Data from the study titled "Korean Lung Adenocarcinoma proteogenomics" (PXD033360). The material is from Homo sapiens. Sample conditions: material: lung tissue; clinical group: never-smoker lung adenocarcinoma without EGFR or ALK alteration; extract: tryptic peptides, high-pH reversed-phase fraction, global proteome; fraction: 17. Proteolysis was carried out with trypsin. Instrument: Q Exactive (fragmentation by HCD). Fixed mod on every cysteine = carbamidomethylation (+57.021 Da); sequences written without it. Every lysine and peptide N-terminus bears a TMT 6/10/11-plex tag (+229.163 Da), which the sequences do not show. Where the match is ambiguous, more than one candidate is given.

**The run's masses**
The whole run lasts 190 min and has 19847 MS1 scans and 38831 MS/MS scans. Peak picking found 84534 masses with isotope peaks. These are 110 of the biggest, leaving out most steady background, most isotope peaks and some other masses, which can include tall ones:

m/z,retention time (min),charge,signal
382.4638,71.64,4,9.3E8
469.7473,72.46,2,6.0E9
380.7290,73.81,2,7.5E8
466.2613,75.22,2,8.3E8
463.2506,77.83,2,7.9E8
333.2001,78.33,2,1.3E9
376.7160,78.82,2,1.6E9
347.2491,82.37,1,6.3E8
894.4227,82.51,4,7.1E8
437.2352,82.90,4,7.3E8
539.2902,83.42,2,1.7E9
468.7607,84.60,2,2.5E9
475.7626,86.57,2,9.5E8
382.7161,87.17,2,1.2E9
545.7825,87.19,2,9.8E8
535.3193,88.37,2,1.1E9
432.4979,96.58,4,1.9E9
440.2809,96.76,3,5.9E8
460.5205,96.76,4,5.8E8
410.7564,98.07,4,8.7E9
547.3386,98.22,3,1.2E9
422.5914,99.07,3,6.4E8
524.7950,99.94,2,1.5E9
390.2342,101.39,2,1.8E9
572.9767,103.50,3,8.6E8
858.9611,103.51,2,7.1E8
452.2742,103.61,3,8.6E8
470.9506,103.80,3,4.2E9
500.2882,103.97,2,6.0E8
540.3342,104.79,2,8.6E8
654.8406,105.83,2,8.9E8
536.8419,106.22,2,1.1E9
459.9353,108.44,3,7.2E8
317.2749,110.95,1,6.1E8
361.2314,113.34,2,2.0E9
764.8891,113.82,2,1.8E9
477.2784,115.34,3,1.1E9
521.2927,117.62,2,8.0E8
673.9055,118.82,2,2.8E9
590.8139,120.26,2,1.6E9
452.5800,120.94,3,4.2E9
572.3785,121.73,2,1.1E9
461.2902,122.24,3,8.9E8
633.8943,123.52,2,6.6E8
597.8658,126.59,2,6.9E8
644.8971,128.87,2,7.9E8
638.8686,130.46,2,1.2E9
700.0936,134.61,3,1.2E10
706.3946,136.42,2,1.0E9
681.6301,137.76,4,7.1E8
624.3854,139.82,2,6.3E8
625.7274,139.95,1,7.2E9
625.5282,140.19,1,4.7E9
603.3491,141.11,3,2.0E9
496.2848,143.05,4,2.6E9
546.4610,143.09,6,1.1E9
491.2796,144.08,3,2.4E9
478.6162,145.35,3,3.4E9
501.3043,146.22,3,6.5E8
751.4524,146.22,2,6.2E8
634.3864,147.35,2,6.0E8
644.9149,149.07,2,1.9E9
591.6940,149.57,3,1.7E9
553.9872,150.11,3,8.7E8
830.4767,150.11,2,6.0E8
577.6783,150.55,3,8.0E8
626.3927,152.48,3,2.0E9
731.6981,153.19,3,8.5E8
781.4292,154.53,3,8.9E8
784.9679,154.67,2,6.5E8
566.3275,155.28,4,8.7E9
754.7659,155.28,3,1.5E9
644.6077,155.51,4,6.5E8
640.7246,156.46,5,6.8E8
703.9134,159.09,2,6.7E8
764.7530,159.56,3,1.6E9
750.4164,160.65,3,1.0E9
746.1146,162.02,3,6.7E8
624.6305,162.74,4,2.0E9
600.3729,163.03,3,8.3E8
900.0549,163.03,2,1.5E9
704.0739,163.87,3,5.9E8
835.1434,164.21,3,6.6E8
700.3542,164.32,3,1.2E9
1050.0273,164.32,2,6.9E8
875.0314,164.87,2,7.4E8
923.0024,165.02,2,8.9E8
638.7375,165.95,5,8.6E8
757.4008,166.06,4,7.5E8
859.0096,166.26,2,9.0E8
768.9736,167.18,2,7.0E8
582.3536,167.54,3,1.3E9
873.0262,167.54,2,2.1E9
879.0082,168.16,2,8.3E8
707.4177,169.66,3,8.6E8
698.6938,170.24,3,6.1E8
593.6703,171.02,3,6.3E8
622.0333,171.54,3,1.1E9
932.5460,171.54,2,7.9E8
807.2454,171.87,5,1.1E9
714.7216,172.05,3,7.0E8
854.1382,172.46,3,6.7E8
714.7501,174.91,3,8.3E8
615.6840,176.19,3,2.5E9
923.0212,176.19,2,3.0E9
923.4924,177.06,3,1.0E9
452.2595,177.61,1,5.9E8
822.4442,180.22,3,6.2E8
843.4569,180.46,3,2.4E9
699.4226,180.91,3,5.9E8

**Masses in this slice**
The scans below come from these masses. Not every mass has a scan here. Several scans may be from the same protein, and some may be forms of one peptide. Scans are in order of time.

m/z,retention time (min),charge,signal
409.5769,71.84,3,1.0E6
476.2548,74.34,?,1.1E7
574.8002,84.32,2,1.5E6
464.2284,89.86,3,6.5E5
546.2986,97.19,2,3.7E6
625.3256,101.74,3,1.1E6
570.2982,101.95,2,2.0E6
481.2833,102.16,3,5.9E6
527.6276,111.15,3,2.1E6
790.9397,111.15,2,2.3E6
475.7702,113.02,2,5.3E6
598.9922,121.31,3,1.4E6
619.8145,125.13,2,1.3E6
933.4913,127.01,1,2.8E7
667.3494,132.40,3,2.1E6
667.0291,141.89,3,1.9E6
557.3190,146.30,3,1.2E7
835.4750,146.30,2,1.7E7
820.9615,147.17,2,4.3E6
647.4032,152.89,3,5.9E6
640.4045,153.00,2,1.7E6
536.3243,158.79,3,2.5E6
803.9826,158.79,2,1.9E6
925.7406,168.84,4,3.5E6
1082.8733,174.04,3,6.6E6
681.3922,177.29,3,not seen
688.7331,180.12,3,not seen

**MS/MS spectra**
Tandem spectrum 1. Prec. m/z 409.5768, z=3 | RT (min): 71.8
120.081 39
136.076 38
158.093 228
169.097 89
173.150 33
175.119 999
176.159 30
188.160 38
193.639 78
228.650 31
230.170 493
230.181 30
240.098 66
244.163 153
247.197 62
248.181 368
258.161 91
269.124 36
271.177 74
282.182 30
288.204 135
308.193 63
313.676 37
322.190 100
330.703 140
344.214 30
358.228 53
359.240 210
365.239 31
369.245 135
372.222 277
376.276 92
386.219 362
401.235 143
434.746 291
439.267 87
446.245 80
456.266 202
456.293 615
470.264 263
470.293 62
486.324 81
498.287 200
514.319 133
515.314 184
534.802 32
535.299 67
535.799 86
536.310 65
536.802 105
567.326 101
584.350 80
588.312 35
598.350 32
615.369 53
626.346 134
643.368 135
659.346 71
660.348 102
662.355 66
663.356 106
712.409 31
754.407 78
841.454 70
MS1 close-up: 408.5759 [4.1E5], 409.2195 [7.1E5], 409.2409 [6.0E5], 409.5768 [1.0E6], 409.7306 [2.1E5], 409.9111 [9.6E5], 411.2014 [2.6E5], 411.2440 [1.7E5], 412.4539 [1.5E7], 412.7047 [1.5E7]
Explained peaks: 158.093 is y1-17, 169.097 is internal PA, 175.119 is y1, 193.639 is b1^2+, 228.650 is y4^2+, 230.170 is whole tag, 258.161 is b2^2+, 271.177 is y2-17, 282.182 is internal PAL, 288.204 is y2, 313.676 is b3-17^2+, 322.190 is b3^2+, 359.240 is y3, 386.219 is b4^2+, 434.746 is b5^2+, 439.267 is y4-17, 456.293 is y4, 470.264 is b6^2+, 498.287 is b2-17, 515.314 is b2, 567.326 is y5-17, 584.350 is y5, 626.346 is b3-17, 643.368 is b3, 712.409 is y6, 754.407 is b4-17, 841.454 is y7
Peptide: REQQPALR [99%]

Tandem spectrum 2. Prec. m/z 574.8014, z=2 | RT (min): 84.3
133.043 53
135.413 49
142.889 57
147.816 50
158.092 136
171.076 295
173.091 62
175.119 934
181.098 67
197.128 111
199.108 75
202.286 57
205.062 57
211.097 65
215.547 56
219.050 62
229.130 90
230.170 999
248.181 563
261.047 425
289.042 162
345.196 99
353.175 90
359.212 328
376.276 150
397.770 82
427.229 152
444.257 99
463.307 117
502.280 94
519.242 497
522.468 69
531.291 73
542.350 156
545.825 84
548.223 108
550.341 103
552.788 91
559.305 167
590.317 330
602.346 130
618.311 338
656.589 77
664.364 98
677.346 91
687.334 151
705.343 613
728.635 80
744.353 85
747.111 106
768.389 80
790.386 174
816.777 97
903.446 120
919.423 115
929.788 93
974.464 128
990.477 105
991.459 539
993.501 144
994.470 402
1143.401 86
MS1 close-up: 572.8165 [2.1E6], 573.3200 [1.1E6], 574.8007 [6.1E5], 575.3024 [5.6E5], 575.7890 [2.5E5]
Explained peaks: 133.043 is imm(C(cam)), 158.092 is y1-17, 175.119 is y1, 229.130 is y2-17, 230.170 is whole tag, 359.212 is b1, 427.229 is y4-17, 444.257 is y4, 519.242 is b2, 531.291 is y5, 590.317 is a3, 618.311 is b3, 677.346 is a4, 687.334 is b4-18, 705.343 is b4, 790.386 is y7, 903.446 is b6
Peptide: ECVSPTAR [99%]

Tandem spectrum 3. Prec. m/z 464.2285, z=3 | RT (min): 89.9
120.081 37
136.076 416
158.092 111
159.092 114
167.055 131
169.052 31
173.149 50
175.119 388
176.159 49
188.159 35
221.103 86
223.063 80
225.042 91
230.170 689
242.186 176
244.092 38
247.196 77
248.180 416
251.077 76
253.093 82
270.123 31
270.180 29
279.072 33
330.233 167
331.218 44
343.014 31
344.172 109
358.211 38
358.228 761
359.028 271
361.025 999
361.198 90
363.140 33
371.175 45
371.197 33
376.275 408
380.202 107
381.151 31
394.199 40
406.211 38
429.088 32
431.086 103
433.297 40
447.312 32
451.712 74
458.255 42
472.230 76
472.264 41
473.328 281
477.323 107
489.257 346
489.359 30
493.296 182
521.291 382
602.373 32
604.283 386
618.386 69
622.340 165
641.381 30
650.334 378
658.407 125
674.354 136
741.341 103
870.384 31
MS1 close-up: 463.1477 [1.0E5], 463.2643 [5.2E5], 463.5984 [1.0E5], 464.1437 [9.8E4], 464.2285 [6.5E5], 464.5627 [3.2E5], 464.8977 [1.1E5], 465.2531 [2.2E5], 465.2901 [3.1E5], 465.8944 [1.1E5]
Explained peaks: 136.076 is imm(Y), 158.092 is y1-17, 159.092 is imm(W), 175.119 is y1, 230.170 is whole tag, 244.092 is internal DQ, 253.093 is internal HD, 330.233 is a1, 344.172 is y2-17, 358.228 is b1, 361.198 is y2, 371.175 is y5^2+, 381.151 is internal HDQ, 394.199 is b4^2+, 451.712 is b5^2+, 472.230 is y3-17, 489.257 is y3, 493.296 is a2, 521.291 is b2, 604.283 is y4, 622.340 is a3, 650.334 is b3, 741.341 is y5, 870.384 is y6
Peptide: QYEHDQWR [99%]

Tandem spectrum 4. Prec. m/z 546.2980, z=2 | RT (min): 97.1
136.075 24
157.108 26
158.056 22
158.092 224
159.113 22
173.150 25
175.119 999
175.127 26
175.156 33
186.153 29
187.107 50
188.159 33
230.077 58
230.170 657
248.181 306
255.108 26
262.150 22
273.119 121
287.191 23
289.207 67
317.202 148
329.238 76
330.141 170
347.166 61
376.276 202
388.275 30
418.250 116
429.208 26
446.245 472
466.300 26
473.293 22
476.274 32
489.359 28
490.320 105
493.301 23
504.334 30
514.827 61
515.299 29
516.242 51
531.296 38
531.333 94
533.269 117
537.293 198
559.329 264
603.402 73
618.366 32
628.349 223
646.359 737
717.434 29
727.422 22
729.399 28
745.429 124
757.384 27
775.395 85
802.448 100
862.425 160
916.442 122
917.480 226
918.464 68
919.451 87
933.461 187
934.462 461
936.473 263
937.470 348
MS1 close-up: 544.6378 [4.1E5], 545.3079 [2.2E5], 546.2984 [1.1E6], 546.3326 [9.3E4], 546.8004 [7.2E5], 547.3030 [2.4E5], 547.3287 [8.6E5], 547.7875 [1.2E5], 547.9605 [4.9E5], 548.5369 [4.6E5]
Explained peaks: 157.108 is y1-18, 158.092 is y1-17, 159.113 is internal SV-28, 175.119 is y1, 187.107 is internal SV, 230.170 is whole tag, 273.119 is y2-17, 289.207 is a1, 317.202 is b1, 330.141 is y3-17, 347.166 is y3, 418.250 is a2, 429.208 is y4-17, 446.245 is b2, 516.242 is y5-17, 531.333 is a3, 533.269 is y5, 537.293 is precursor-18^2+, 559.329 is b3, 618.366 is a4, 628.349 is b4-18, 646.359 is b4, 717.434 is a5, 727.422 is b5-18, 745.429 is b5, 757.384 is y7-18, 775.395 is y7, 802.448 is b6, 917.480 is b7
Peptide: SEISVGDR [99%]

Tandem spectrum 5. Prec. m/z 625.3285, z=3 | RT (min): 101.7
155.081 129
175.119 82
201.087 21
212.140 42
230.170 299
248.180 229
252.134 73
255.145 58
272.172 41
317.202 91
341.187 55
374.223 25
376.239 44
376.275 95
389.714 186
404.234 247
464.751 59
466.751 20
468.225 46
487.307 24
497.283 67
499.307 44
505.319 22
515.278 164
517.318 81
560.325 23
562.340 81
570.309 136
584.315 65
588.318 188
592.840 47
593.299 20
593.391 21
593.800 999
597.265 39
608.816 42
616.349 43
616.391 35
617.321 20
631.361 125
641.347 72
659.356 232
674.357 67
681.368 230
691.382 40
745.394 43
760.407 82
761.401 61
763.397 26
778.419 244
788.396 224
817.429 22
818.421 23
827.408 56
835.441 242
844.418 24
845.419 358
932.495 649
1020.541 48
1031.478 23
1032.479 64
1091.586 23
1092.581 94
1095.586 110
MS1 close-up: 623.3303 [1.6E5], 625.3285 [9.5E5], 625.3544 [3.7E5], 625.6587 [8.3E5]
Explained peaks: 155.081 is internal GP, 175.119 is y1, 201.087 is internal AE, 230.170 is whole tag, 252.134 is internal GPP, 255.145 is y2-17, 272.172 is y2, 317.202 is b1, 341.187 is y7^2+, 376.239 is a2, 389.714 is y8^2+, 404.234 is b2, 466.751 is y10^2+, 497.283 is y5, 515.278 is y11^2+, 560.325 is a4, 570.309 is b4-18, 584.315 is y6, 588.318 is b4, 631.361 is a5, 641.347 is b5-18, 659.356 is b5, 681.368 is y7, 760.407 is y8-18, 761.401 is y8-17, 778.419 is y8, 788.396 is b6, 817.429 is y9-18, 818.421 is y9-17, 827.408 is b7-18, 835.441 is y9, 845.419 is b7, 932.495 is y10
Peptide: SSPSAEGPPGPPSGPAPR [90%]

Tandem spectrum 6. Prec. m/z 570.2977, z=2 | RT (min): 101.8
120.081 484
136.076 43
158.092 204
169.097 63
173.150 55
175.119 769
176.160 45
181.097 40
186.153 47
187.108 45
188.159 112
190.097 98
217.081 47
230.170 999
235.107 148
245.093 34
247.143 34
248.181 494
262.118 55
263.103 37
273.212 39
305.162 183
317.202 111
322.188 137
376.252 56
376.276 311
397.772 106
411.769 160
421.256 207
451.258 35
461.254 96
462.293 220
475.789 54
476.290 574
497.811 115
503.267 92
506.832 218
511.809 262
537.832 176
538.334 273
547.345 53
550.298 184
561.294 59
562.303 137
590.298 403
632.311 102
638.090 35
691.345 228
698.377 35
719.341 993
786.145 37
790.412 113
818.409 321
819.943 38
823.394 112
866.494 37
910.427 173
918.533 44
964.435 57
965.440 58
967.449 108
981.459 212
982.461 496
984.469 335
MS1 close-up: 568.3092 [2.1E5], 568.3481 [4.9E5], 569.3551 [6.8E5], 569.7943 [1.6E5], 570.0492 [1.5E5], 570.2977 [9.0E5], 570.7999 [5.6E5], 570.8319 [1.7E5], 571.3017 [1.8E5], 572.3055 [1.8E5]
Explained peaks: 120.081 is imm(F), 158.092 is y1-17, 175.119 is y1, 230.170 is whole tag, 305.162 is y2-17, 317.202 is b1, 322.188 is y2, 421.256 is y3, 461.254 is b3, 550.298 is y4, 561.294 is precursor-18^2+, 562.303 is a4, 590.298 is b4, 691.345 is a5, 719.341 is b5, 790.412 is a6, 818.409 is b6, 823.394 is y7
Peptide: SGSEEVFR [99%]

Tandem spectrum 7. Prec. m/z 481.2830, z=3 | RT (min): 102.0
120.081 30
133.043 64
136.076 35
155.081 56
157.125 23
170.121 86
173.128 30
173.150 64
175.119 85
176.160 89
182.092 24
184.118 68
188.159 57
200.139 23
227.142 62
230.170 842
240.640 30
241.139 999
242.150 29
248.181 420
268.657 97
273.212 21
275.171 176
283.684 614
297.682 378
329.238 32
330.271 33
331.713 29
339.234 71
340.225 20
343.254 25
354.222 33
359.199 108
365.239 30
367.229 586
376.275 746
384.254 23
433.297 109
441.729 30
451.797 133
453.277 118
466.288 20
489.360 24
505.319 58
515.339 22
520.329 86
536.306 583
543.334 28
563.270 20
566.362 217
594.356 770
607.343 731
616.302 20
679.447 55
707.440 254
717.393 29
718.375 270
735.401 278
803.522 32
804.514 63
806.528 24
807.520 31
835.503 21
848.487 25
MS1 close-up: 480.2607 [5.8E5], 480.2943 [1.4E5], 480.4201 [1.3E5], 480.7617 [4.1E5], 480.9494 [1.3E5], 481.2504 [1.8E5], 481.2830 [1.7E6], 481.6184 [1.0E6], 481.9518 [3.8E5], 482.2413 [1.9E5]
Explained peaks: 133.043 is imm(C(cam)), 184.118 is b1^2+, 230.170 is whole tag, 241.139 is b2^2+, 242.150 is internal LQ, 268.657 is y2^2+, 297.682 is b3^2+, 339.234 is a1, 354.222 is b4^2+, 367.229 is b1, 376.275 is y1, 453.277 is a2, 536.306 is y2, 566.362 is a3, 594.356 is b3, 607.343 is y3, 679.447 is a4, 707.440 is b4, 717.393 is y4-18, 718.375 is y4-17, 735.401 is y4, 835.503 is b5, 848.487 is y5
Peptide: HNLLQACK [99%]

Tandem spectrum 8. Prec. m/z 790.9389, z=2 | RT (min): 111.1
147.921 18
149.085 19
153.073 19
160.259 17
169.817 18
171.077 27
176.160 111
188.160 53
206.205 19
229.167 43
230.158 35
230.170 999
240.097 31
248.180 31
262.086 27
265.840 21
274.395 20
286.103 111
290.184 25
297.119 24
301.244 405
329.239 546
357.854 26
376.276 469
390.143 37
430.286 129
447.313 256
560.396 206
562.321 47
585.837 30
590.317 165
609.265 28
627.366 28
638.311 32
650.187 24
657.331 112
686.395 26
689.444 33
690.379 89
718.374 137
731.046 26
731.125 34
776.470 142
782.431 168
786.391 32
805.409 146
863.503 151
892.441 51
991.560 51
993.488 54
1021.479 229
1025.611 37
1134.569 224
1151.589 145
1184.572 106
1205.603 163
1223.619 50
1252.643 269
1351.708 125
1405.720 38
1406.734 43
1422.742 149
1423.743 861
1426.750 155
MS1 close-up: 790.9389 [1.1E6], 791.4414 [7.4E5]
Explained peaks: 230.170 is whole tag, 262.086 is internal TC, 301.244 is a1, 329.239 is b1, 376.276 is y1, 390.143 is internal TCQ, 430.286 is b2, 447.313 is y2, 560.396 is y3, 562.321 is a3, 590.317 is b3, 689.444 is y4, 690.379 is a4, 718.374 is b4, 776.470 is y5, 782.431 is precursor-17^2+, 805.409 is b5, 863.503 is y6, 892.441 is b6, 991.560 is y7, 993.488 is a7, 1021.479 is b7, 1134.569 is b8, 1151.589 is y8, 1205.603 is b9, 1252.643 is y9
Peptide: VTCQSSELAK [99%]

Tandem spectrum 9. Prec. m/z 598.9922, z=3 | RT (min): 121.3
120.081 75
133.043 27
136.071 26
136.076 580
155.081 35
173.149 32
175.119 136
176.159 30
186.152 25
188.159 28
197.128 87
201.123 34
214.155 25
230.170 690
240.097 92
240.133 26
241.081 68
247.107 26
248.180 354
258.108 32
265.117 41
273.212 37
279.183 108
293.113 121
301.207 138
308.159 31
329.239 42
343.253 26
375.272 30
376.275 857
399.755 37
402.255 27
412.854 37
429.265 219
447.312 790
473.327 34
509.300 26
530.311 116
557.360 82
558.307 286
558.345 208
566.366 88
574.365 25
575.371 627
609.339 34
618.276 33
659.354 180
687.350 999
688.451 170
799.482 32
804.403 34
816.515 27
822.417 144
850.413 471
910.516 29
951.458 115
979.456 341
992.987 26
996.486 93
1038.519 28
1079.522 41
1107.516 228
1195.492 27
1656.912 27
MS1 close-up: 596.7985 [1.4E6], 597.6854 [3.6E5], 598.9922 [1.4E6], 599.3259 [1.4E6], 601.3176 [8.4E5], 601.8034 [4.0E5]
Explained peaks: 136.076 is imm(Y), 230.170 is whole tag, 240.097 is internal QE-18, 258.108 is internal QE, 265.117 is internal EY-28, 273.212 is a1, 293.113 is internal EY, 301.207 is b1, 376.275 is y1, 429.265 is b2, 447.312 is y2, 530.311 is a3, 557.360 is y3-18, 558.307 is b3, 558.345 is y3-17, 575.371 is y3, 659.354 is a4, 687.350 is b4, 688.451 is y4, 799.482 is y5-17, 816.515 is y5, 822.417 is a5, 850.413 is b5, 951.458 is a6, 979.456 is b6, 1079.522 is a7, 1107.516 is b7
Peptide: AQEEYEQIQAK [99%]

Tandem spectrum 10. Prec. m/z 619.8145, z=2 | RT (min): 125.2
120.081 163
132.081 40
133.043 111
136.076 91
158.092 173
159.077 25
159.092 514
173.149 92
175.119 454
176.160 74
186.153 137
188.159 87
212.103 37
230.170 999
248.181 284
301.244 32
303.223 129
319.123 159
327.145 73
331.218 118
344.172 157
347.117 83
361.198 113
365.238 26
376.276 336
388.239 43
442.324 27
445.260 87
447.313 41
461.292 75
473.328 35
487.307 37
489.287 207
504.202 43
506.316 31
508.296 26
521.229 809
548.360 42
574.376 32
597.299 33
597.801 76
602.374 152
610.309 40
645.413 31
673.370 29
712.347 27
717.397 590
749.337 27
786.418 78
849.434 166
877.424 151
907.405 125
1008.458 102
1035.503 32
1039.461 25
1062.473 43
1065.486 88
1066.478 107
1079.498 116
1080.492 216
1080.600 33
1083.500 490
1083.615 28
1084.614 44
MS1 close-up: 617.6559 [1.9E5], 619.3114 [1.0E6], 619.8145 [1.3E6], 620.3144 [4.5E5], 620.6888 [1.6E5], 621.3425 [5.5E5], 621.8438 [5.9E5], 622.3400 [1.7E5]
Explained peaks: 158.092 is y1-17, 175.119 is y1, 230.170 is whole tag, 303.223 is a1, 331.218 is b1, 388.239 is b2, 445.260 is y3, 610.309 is precursor-18^2+, 907.405 is b6
Peptide: TGM[+15.9949]EENRR via the M+1 peak [50%]

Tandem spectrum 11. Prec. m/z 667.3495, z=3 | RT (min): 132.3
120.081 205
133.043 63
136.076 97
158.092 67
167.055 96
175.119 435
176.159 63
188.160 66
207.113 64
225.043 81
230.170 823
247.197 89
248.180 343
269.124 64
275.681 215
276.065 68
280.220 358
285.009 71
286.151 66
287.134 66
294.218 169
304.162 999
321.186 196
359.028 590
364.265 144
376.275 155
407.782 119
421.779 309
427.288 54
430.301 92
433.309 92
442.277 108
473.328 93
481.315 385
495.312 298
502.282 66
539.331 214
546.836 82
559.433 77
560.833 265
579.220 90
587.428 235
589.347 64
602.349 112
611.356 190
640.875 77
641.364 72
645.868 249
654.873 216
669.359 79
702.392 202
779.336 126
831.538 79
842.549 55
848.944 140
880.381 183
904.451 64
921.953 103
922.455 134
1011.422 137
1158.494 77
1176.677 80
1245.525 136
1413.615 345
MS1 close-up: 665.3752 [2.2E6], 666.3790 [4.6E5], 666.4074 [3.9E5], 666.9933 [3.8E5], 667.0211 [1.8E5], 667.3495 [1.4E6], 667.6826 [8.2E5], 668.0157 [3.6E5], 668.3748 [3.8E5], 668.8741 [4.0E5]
Explained peaks: 120.081 is imm(F), 133.043 is imm(C(cam)), 158.092 is y1-17, 175.119 is y1, 230.170 is whole tag, 276.065 is internal CD, 286.151 is y2-18, 287.134 is y2-17, 294.218 is b1^2+, 304.162 is y2, 421.779 is b4^2+, 495.312 is b5^2+, 559.433 is a1, 560.833 is b6^2+, 579.220 is y4, 587.428 is b1, 602.349 is b7-18^2+, 611.356 is b7^2+, 645.868 is b8-18^2+, 654.873 is b8^2+, 779.336 is y6, 842.549 is b4, 848.944 is b11^2+, 880.381 is y7, 1011.422 is y8, 1158.494 is y9, 1245.525 is y10, 1413.615 is y12
Peptide: KPASFMTSICDER [99%]

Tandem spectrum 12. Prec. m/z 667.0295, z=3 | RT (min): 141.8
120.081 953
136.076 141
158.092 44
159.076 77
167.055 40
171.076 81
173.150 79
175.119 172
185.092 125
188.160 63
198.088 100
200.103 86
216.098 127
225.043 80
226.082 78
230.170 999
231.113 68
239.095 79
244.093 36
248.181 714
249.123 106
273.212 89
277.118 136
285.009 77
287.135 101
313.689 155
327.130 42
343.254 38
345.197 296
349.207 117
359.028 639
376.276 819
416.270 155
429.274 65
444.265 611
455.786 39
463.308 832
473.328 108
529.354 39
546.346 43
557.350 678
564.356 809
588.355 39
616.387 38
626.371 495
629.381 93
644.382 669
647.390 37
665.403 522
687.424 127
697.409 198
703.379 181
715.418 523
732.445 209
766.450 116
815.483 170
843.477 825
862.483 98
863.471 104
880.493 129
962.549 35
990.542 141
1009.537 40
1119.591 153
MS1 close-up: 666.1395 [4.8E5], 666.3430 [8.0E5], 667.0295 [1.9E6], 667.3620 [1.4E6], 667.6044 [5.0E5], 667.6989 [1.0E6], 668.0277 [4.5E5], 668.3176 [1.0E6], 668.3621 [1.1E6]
Explained peaks: 120.081 is imm(F), 159.076 is internal SA, 198.088 is internal NT-18, 200.103 is internal AQ, 216.098 is internal NT, 226.082 is internal EN-18, 230.170 is whole tag, 244.093 is internal EN, 249.123 is internal FE-28, 277.118 is internal FE, 287.135 is internal SAQ, 345.197 is b1, 376.276 is y1, 416.270 is a2, 444.265 is b2, 463.308 is y2, 529.354 is a3, 546.346 is y3-18, 557.350 is b3, 564.356 is y3, 616.387 is a4, 626.371 is b4-18, 644.382 is b4, 647.390 is y4-18, 665.403 is y4, 687.424 is a5, 697.409 is b5-18, 715.418 is b5, 766.450 is y5, 815.483 is a6, 843.477 is b6, 862.483 is y6-18, 863.471 is y6-17, 880.493 is y6, 962.549 is a7, 990.542 is b7, 1009.537 is y7, 1119.591 is b8
Peptide: DVISAQFENTTTSK [99%]

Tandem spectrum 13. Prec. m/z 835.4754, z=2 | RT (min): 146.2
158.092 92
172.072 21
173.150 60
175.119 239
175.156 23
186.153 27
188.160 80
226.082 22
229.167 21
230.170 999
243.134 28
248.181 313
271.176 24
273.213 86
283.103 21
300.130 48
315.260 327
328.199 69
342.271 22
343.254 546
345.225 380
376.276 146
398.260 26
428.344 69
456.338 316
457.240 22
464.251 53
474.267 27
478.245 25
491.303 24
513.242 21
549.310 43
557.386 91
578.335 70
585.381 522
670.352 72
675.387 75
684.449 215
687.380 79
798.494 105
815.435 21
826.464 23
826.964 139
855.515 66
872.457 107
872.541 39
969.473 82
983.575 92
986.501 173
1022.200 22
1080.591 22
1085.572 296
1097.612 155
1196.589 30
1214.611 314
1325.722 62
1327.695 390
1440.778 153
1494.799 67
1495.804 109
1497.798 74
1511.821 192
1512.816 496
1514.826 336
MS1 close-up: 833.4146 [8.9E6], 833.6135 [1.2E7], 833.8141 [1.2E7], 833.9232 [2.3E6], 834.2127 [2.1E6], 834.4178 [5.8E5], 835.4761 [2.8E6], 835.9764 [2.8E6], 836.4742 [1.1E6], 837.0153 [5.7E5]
Explained peaks: 158.092 is y1-17, 172.072 is internal NG, 175.119 is y1, 230.170 is whole tag, 243.134 is internal IE, 271.176 is y2-17, 300.130 is internal NGQ, 315.260 is a1, 328.199 is y3-17, 343.254 is b1, 345.225 is y3, 428.344 is a2, 456.338 is b2, 457.240 is y4-17, 474.267 is y4, 557.386 is a3, 585.381 is b3, 670.352 is y6-17, 684.449 is b4, 687.380 is y6, 798.494 is b5, 815.435 is y7, 826.464 is precursor-18^2+, 826.964 is precursor-17^2+, 855.515 is b6, 872.457 is y8, 969.473 is y9-17, 983.575 is b7, 986.501 is y9, 1080.591 is b8-17, 1085.572 is y10, 1097.612 is b8, 1214.611 is y11, 1325.722 is b10, 1327.695 is y12
Peptide: LIEVNGQNVEGLR [99%]

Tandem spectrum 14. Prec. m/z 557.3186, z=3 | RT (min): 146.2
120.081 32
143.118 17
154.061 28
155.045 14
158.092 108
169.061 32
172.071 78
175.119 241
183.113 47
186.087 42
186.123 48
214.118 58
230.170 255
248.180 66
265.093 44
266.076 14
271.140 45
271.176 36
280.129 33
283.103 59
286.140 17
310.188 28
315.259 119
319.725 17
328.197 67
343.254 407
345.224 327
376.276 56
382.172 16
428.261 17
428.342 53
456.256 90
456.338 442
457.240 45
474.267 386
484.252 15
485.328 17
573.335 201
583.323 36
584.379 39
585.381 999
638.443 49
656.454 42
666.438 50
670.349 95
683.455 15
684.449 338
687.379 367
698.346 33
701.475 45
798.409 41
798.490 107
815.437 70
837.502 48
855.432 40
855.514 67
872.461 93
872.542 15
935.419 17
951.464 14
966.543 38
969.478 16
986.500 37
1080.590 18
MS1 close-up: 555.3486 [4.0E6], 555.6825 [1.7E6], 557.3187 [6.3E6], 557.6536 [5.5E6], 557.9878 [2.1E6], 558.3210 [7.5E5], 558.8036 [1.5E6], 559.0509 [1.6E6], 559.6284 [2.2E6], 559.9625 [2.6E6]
The same neutral mass as scan 13, at another charge and at about the same time. The peaks in common include that scan's b6, y1, y3, y4, y6, y7, y8 and y9.
Explained peaks: 158.092 is y1-17, 172.071 is internal NG, 175.119 is y1, 186.087 is internal GQ, 186.123 is internal VN-28, 214.118 is internal VN, 230.170 is whole tag, 271.140 is internal VNG, 271.176 is y2-17, 286.140 is internal VEG, 315.259 is a1, 328.197 is y3-17, 343.254 is b1, 345.224 is y3, 428.342 is a2, 456.256 is y4-18, 456.338 is b2, 457.240 is y4-17, 474.267 is y4, 573.335 is y5, 585.381 is b3, 656.454 is a4, 666.438 is b4-18, 670.349 is y6-17, 684.449 is b4, 687.379 is y6, 798.409 is y7-17, 798.490 is b5, 815.437 is y7, 837.502 is b6-18, 855.432 is y8-17, 855.514 is b6, 872.461 is y8, 966.543 is b7-17, 969.478 is y9-17, 986.500 is y9, 1080.590 is b8-17
Peptide: LIEVNGQNVEGLR [99%]

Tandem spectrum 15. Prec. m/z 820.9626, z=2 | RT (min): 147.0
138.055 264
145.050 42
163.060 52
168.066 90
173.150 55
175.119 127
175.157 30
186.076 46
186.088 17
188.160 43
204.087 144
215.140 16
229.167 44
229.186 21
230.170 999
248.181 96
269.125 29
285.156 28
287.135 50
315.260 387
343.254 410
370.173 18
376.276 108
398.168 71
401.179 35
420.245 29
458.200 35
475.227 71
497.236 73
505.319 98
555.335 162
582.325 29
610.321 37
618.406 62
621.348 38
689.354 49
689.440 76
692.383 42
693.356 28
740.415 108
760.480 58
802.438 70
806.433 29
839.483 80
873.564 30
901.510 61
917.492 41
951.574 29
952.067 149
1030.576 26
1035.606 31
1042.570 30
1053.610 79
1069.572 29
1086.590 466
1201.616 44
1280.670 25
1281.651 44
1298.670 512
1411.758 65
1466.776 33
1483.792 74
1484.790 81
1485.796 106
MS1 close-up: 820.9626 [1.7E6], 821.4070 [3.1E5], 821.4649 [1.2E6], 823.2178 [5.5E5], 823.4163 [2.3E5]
Explained peaks: none
Peptide: no peptide assigned

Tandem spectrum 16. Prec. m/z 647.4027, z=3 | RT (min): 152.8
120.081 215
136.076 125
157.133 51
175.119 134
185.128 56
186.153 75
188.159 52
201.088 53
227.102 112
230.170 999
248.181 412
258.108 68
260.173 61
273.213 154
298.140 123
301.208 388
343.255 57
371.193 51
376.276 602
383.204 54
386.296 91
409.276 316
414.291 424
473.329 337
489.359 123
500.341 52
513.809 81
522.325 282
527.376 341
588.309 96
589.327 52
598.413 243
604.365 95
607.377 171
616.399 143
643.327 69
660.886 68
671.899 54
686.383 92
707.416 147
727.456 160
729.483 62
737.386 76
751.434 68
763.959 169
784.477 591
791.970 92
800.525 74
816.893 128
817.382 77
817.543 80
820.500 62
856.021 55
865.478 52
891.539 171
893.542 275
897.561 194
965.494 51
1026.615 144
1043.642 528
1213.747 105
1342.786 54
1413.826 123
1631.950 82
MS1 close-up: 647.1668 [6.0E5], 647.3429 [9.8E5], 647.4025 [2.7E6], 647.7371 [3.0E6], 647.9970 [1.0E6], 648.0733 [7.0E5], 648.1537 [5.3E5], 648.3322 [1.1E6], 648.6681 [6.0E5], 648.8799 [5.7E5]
Explained peaks: 157.133 is internal IA-28, 185.128 is internal IA, 201.088 is internal AE, 227.102 is internal PE, 230.170 is whole tag, 258.108 is internal AEG, 273.213 is a1, 298.140 is internal PEA, 301.208 is b1, 371.193 is internal IAEG, 376.276 is y1, 386.296 is a2, 409.276 is y5^2+, 414.291 is b2, 513.809 is y7-17^2+, 522.325 is y7^2+, 527.376 is b3, 598.413 is b4, 607.377 is y9^2+, 616.399 is y3-17, 671.899 is y10^2+, 707.416 is y11^2+, 727.456 is b5, 729.483 is y4-17, 763.959 is y12^2+, 784.477 is b6, 800.525 is y5-17, 817.543 is y5, 820.500 is y13^2+, 897.561 is b7, 1026.615 is y7-17, 1043.642 is y7, 1213.747 is y9, 1342.786 is y10, 1413.826 is y11
Peptide: AIIAEGIPEALTRK [99%]

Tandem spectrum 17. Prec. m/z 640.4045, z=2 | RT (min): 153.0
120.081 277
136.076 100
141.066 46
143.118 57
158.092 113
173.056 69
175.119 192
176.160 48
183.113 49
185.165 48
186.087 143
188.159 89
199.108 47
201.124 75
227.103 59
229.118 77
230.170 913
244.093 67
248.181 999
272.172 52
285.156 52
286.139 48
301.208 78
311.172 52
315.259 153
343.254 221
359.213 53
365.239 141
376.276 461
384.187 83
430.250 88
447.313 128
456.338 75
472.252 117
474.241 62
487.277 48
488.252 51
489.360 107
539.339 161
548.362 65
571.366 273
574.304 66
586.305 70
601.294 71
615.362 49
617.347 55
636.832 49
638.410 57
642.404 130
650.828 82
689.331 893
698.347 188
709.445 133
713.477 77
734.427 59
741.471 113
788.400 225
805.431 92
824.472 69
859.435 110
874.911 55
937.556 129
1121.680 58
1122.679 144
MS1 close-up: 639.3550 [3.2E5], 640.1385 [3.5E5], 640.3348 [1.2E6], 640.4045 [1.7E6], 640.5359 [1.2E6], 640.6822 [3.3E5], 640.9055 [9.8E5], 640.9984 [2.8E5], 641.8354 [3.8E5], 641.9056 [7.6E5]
Explained peaks: 136.076 is imm(Y), 230.170 is whole tag, 286.139 is internal DAV, 315.259 is a1, 343.254 is b1, 376.276 is y1, 456.338 is b2, 539.339 is y2, 571.366 is b3, 638.410 is y3, 642.404 is b4, 709.445 is y4, 713.477 is a5, 741.471 is b5, 824.472 is y5, 937.556 is y6
Peptide: ILDAVYK [99%]

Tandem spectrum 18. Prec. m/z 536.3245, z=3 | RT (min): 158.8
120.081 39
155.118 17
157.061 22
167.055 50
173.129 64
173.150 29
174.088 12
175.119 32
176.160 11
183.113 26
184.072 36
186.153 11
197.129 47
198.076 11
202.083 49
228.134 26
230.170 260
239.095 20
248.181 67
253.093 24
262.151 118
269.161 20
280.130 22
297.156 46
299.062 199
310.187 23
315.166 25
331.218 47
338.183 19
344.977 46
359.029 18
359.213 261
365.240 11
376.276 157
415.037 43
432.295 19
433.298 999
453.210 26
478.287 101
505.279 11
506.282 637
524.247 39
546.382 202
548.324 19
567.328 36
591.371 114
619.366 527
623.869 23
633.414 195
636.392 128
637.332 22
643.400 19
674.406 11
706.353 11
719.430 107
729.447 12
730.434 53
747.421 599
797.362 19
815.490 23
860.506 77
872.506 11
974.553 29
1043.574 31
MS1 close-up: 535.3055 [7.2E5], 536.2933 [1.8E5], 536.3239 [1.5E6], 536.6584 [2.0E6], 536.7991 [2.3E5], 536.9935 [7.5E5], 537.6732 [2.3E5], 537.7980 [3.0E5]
Explained peaks: 120.081 is imm(F), 174.088 is internal NS-28, 184.072 is internal NS-18, 202.083 is internal NS, 228.134 is internal IN, 230.170 is whole tag, 297.156 is internal INS-18, 315.166 is internal INS, 331.218 is a1, 359.213 is b1, 376.276 is y1, 433.298 is y2, 478.287 is a2, 506.282 is b2, 546.382 is y3, 591.371 is a3, 619.366 is b3, 633.414 is y4, 719.430 is a4, 729.447 is y5-18, 730.434 is y5-17, 747.421 is b4, 860.506 is b5, 974.553 is b6, 1043.574 is b7-18
Peptide: EFLQINSLGK [99%]

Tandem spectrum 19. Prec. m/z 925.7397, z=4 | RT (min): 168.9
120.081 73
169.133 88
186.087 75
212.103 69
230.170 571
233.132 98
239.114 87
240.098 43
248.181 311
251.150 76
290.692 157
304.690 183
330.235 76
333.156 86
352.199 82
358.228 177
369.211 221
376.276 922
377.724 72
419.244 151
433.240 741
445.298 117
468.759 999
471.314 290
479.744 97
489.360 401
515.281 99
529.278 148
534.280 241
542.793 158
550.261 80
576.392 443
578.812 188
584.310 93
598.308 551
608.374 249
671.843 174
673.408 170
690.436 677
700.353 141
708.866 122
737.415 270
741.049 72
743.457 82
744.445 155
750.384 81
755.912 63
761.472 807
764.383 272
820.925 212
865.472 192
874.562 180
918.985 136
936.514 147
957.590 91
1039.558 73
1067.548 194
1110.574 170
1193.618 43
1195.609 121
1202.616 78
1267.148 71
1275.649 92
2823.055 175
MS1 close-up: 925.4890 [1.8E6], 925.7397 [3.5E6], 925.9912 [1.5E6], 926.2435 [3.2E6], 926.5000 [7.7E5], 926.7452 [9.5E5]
Explained peaks: 120.081 is imm(F), 186.087 is internal GQ, 230.170 is whole tag, 239.114 is internal TH, 251.150 is internal LH, 304.690 is b3^2+, 330.235 is a1, 333.156 is internal QFG, 352.199 is internal LTH, 358.228 is b1, 369.211 is b4^2+, 376.276 is y1, 433.240 is b5^2+, 468.759 is b6^2+, 471.314 is b2, 489.360 is y2, 534.280 is b7^2+, 576.392 is y3, 598.308 is b8^2+, 608.374 is b3, 671.843 is b9^2+, 673.408 is y4-17, 690.436 is y4, 700.353 is b10^2+, 737.415 is b4, 743.457 is y5-18, 744.445 is y5-17, 761.472 is y5, 764.383 is b11^2+, 820.925 is b12^2+, 865.472 is b5, 874.562 is y6, 918.985 is b14-18^2+, 936.514 is b6, 957.590 is y7-64, 1039.558 is a7, 1067.548 is b7, 1110.574 is b17^2+, 1195.609 is b8, 1202.616 is b19-18^2+, 1267.148 is b20-17^2+, 1275.649 is b20^2+
Peptide: QLHEQAMQFGQLLTHLDTTQQM[+15.9949]IANSLK via the M+1 peak [98%]

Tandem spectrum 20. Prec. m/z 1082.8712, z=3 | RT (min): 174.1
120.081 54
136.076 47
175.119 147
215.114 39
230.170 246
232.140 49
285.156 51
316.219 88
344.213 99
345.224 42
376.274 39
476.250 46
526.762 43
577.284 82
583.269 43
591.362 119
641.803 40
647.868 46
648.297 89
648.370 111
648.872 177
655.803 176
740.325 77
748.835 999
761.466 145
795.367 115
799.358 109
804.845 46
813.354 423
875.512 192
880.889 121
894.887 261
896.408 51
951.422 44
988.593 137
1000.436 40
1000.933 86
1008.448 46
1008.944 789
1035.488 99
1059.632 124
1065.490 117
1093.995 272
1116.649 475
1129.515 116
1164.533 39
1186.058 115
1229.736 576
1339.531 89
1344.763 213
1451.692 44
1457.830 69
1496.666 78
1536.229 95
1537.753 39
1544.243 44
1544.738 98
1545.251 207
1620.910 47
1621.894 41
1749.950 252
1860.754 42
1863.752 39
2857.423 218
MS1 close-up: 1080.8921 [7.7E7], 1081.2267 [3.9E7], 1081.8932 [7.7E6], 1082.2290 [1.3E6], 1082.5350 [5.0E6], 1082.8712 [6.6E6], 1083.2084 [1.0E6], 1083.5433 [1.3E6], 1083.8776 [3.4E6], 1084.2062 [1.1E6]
Explained peaks: 120.081 is imm(F), 136.076 is imm(Y), 175.119 is y1, 215.114 is y2-17, 230.170 is whole tag, 232.140 is y2, 285.156 is internal LNG, 316.219 is a1, 344.213 is b1, 345.224 is y3, 476.250 is a2, 526.762 is b7^2+, 591.362 is y5, 648.297 is b4, 655.803 is b9^2+, 740.325 is b11-17^2+, 748.835 is b11^2+, 761.466 is y7, 795.367 is b5, 804.845 is b12-17^2+, 813.354 is b12^2+, 875.512 is y8, 894.887 is b13^2+, 896.408 is b6, 951.422 is b14^2+, 988.593 is y9, 1000.436 is b15-17^2+, 1000.933 is b15-17^2+ iso1, 1008.944 is b15^2+, 1035.488 is b7-17, 1059.632 is y10, 1065.490 is b16^2+, 1093.995 is b17^2+, 1116.649 is y11, 1129.515 is b18^2+, 1164.533 is b8-17, 1186.058 is b19^2+, 1229.736 is y12, 1344.763 is y13, 1451.692 is y26^2+, 1496.666 is b11, 1620.910 is y15, 1749.950 is y16
Peptide: NCGSFTREEADEYIDIGALNGIFVLGR via the M+1 peak [99%]

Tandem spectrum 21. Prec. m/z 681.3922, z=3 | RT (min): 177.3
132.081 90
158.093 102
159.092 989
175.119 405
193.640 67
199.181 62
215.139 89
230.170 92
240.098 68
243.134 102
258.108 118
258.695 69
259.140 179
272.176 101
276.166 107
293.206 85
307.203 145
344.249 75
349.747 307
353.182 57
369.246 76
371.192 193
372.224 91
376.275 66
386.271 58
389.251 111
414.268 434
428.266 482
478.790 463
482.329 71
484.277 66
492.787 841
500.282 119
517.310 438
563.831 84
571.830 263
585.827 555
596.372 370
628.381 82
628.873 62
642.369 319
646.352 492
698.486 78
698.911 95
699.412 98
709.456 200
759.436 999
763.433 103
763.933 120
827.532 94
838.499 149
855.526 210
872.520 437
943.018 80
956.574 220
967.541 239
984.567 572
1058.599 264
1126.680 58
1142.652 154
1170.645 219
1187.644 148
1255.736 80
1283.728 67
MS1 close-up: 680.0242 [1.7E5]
Explained peaks: 158.093 is y1-17, 159.092 is imm(W), 175.119 is y1, 193.640 is b1^2+, 215.139 is internal LT, 230.170 is whole tag, 240.098 is internal EQ-18, 243.134 is internal LE, 258.108 is internal EQ, 259.140 is y2-17, 276.166 is y2, 307.203 is b3^2+, 353.182 is internal LEQ-18, 371.192 is internal LEQ, 372.224 is y3-17, 386.271 is b1, 389.251 is y3, 428.266 is b5^2+, 482.329 is b2-17, 484.277 is b6-17^2+, 492.787 is b6^2+, 500.282 is y4-17, 517.310 is y4, 585.827 is b7^2+, 596.372 is b3-17, 642.369 is b8^2+, 646.352 is y5, 698.911 is b9^2+, 699.412 is b9^2+ iso1, 709.456 is b4-17, 759.436 is y6, 763.433 is b10^2+, 763.933 is b10^2+ iso1, 827.532 is a5, 838.499 is b5-17, 855.526 is b5, 872.520 is y7, 956.574 is a6, 967.541 is b6-17, 984.567 is b6, 1058.599 is y8, 1142.652 is a7, 1170.645 is b7, 1187.644 is y9, 1255.736 is a8, 1283.728 is b8
Peptide: RLNLEEWILEQLTR [99%]

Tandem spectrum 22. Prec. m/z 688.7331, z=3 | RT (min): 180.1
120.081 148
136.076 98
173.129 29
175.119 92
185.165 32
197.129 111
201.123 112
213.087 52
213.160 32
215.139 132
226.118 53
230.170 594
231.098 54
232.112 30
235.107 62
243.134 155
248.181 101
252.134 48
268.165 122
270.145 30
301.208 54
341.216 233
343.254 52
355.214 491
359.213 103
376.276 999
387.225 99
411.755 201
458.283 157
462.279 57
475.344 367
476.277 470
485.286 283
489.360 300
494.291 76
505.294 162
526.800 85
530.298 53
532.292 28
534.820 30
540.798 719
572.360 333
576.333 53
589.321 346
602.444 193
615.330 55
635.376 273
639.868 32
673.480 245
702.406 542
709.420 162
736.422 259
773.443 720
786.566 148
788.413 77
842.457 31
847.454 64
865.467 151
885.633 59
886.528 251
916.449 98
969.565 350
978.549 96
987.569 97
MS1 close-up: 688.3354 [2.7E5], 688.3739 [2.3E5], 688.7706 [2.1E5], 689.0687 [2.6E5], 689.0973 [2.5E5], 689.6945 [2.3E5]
Explained peaks: 173.129 is internal TV-28, 185.165 is internal VL-28, 197.129 is internal LT-18, 201.123 is internal TV, 213.087 is internal ET-18, 213.160 is internal VL, 215.139 is internal LT, 230.170 is whole tag, 231.098 is internal ET, 243.134 is internal LE, 359.213 is b1, 376.276 is y1, 458.283 is b2, 475.344 is y2, 589.321 is b3, 635.376 is y3, 702.406 is b4, 736.422 is y4, 773.443 is b5, 847.454 is y5-18, 865.467 is y5, 886.528 is b6, 969.565 is b7-18, 978.549 is y6, 987.569 is b7
Peptide: EVMLALTVLETCVK [99%]

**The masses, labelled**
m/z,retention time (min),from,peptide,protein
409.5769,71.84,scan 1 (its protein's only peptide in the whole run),REQQPALR,DPP7 (rests on one peptide)
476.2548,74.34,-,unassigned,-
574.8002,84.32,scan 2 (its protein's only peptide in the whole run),ECVSPTAR,OSBPL5 (rests on one peptide)
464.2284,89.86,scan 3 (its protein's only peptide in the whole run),QYEHDQWR,FAM120B (rests on one peptide)
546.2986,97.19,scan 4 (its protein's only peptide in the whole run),SEISVGDR,SPATA20 (rests on one peptide)
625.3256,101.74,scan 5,SSPSAEGPPGPPSGPAPR,TOM1
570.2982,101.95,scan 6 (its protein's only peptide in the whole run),SGSEEVFR,DAAM1 (rests on one peptide)
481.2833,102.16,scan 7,HNLLQACK,SMC1A
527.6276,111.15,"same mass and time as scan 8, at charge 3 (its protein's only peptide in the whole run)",VTCQSSELAK,MGAT5 (rests on one peptide)
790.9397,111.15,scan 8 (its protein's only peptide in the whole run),VTCQSSELAK,MGAT5 (rests on one peptide)
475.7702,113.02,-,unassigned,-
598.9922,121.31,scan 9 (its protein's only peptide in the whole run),AQEEYEQIQAK,CCDC59 (rests on one peptide)
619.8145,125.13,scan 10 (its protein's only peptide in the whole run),TGM[+15.9949]EENRR via the M+1 peak (only a guess),"CHD8, if the peptide is right (rests on one peptide)"
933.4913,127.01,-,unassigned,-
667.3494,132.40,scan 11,KPASFMTSICDER,ACLY
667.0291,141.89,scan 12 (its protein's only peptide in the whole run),DVISAQFENTTTSK,ZMYM4 (rests on one peptide)
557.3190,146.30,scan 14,LIEVNGQNVEGLR,NHERF2
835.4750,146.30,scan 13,LIEVNGQNVEGLR,NHERF2
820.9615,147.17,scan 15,unassigned,-
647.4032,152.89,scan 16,AIIAEGIPEALTRK,ACLY
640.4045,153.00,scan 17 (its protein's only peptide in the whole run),ILDAVYK,PLXNA2 (rests on one peptide)
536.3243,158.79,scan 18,EFLQINSLGK,GSTT2B (or a close relative)
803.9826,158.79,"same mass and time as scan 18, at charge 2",EFLQINSLGK,GSTT2B (or a close relative)
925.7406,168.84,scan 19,QLHEQAMQFGQLLTHLDTTQQM[+15.9949]IANSLK via the M+1 peak,DCTN2
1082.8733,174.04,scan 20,NCGSFTREEADEYIDIGALNGIFVLGR via the M+1 peak,ACLY
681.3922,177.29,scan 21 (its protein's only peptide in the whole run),RLNLEEWILEQLTR,PPP1R14B (rests on one peptide)
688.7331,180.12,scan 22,EVMLALTVLETCVK,TOM1 (or a close relative)

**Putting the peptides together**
- Scans 5 and 22: 2 peptides of Target of Myb1 membrane trafficking protein (TOM1, O60784). These scans cover residues 66-79 and 461-478 of its 492 residues. 1 of the peptides could also come from a close relative.
- Scans 11, 16 and 20: 3 peptides of ATP-citrate synthase (ACLY, P53396). These scans cover residues 595-608, 836-848 and 1039-1065 of its 1101 residues.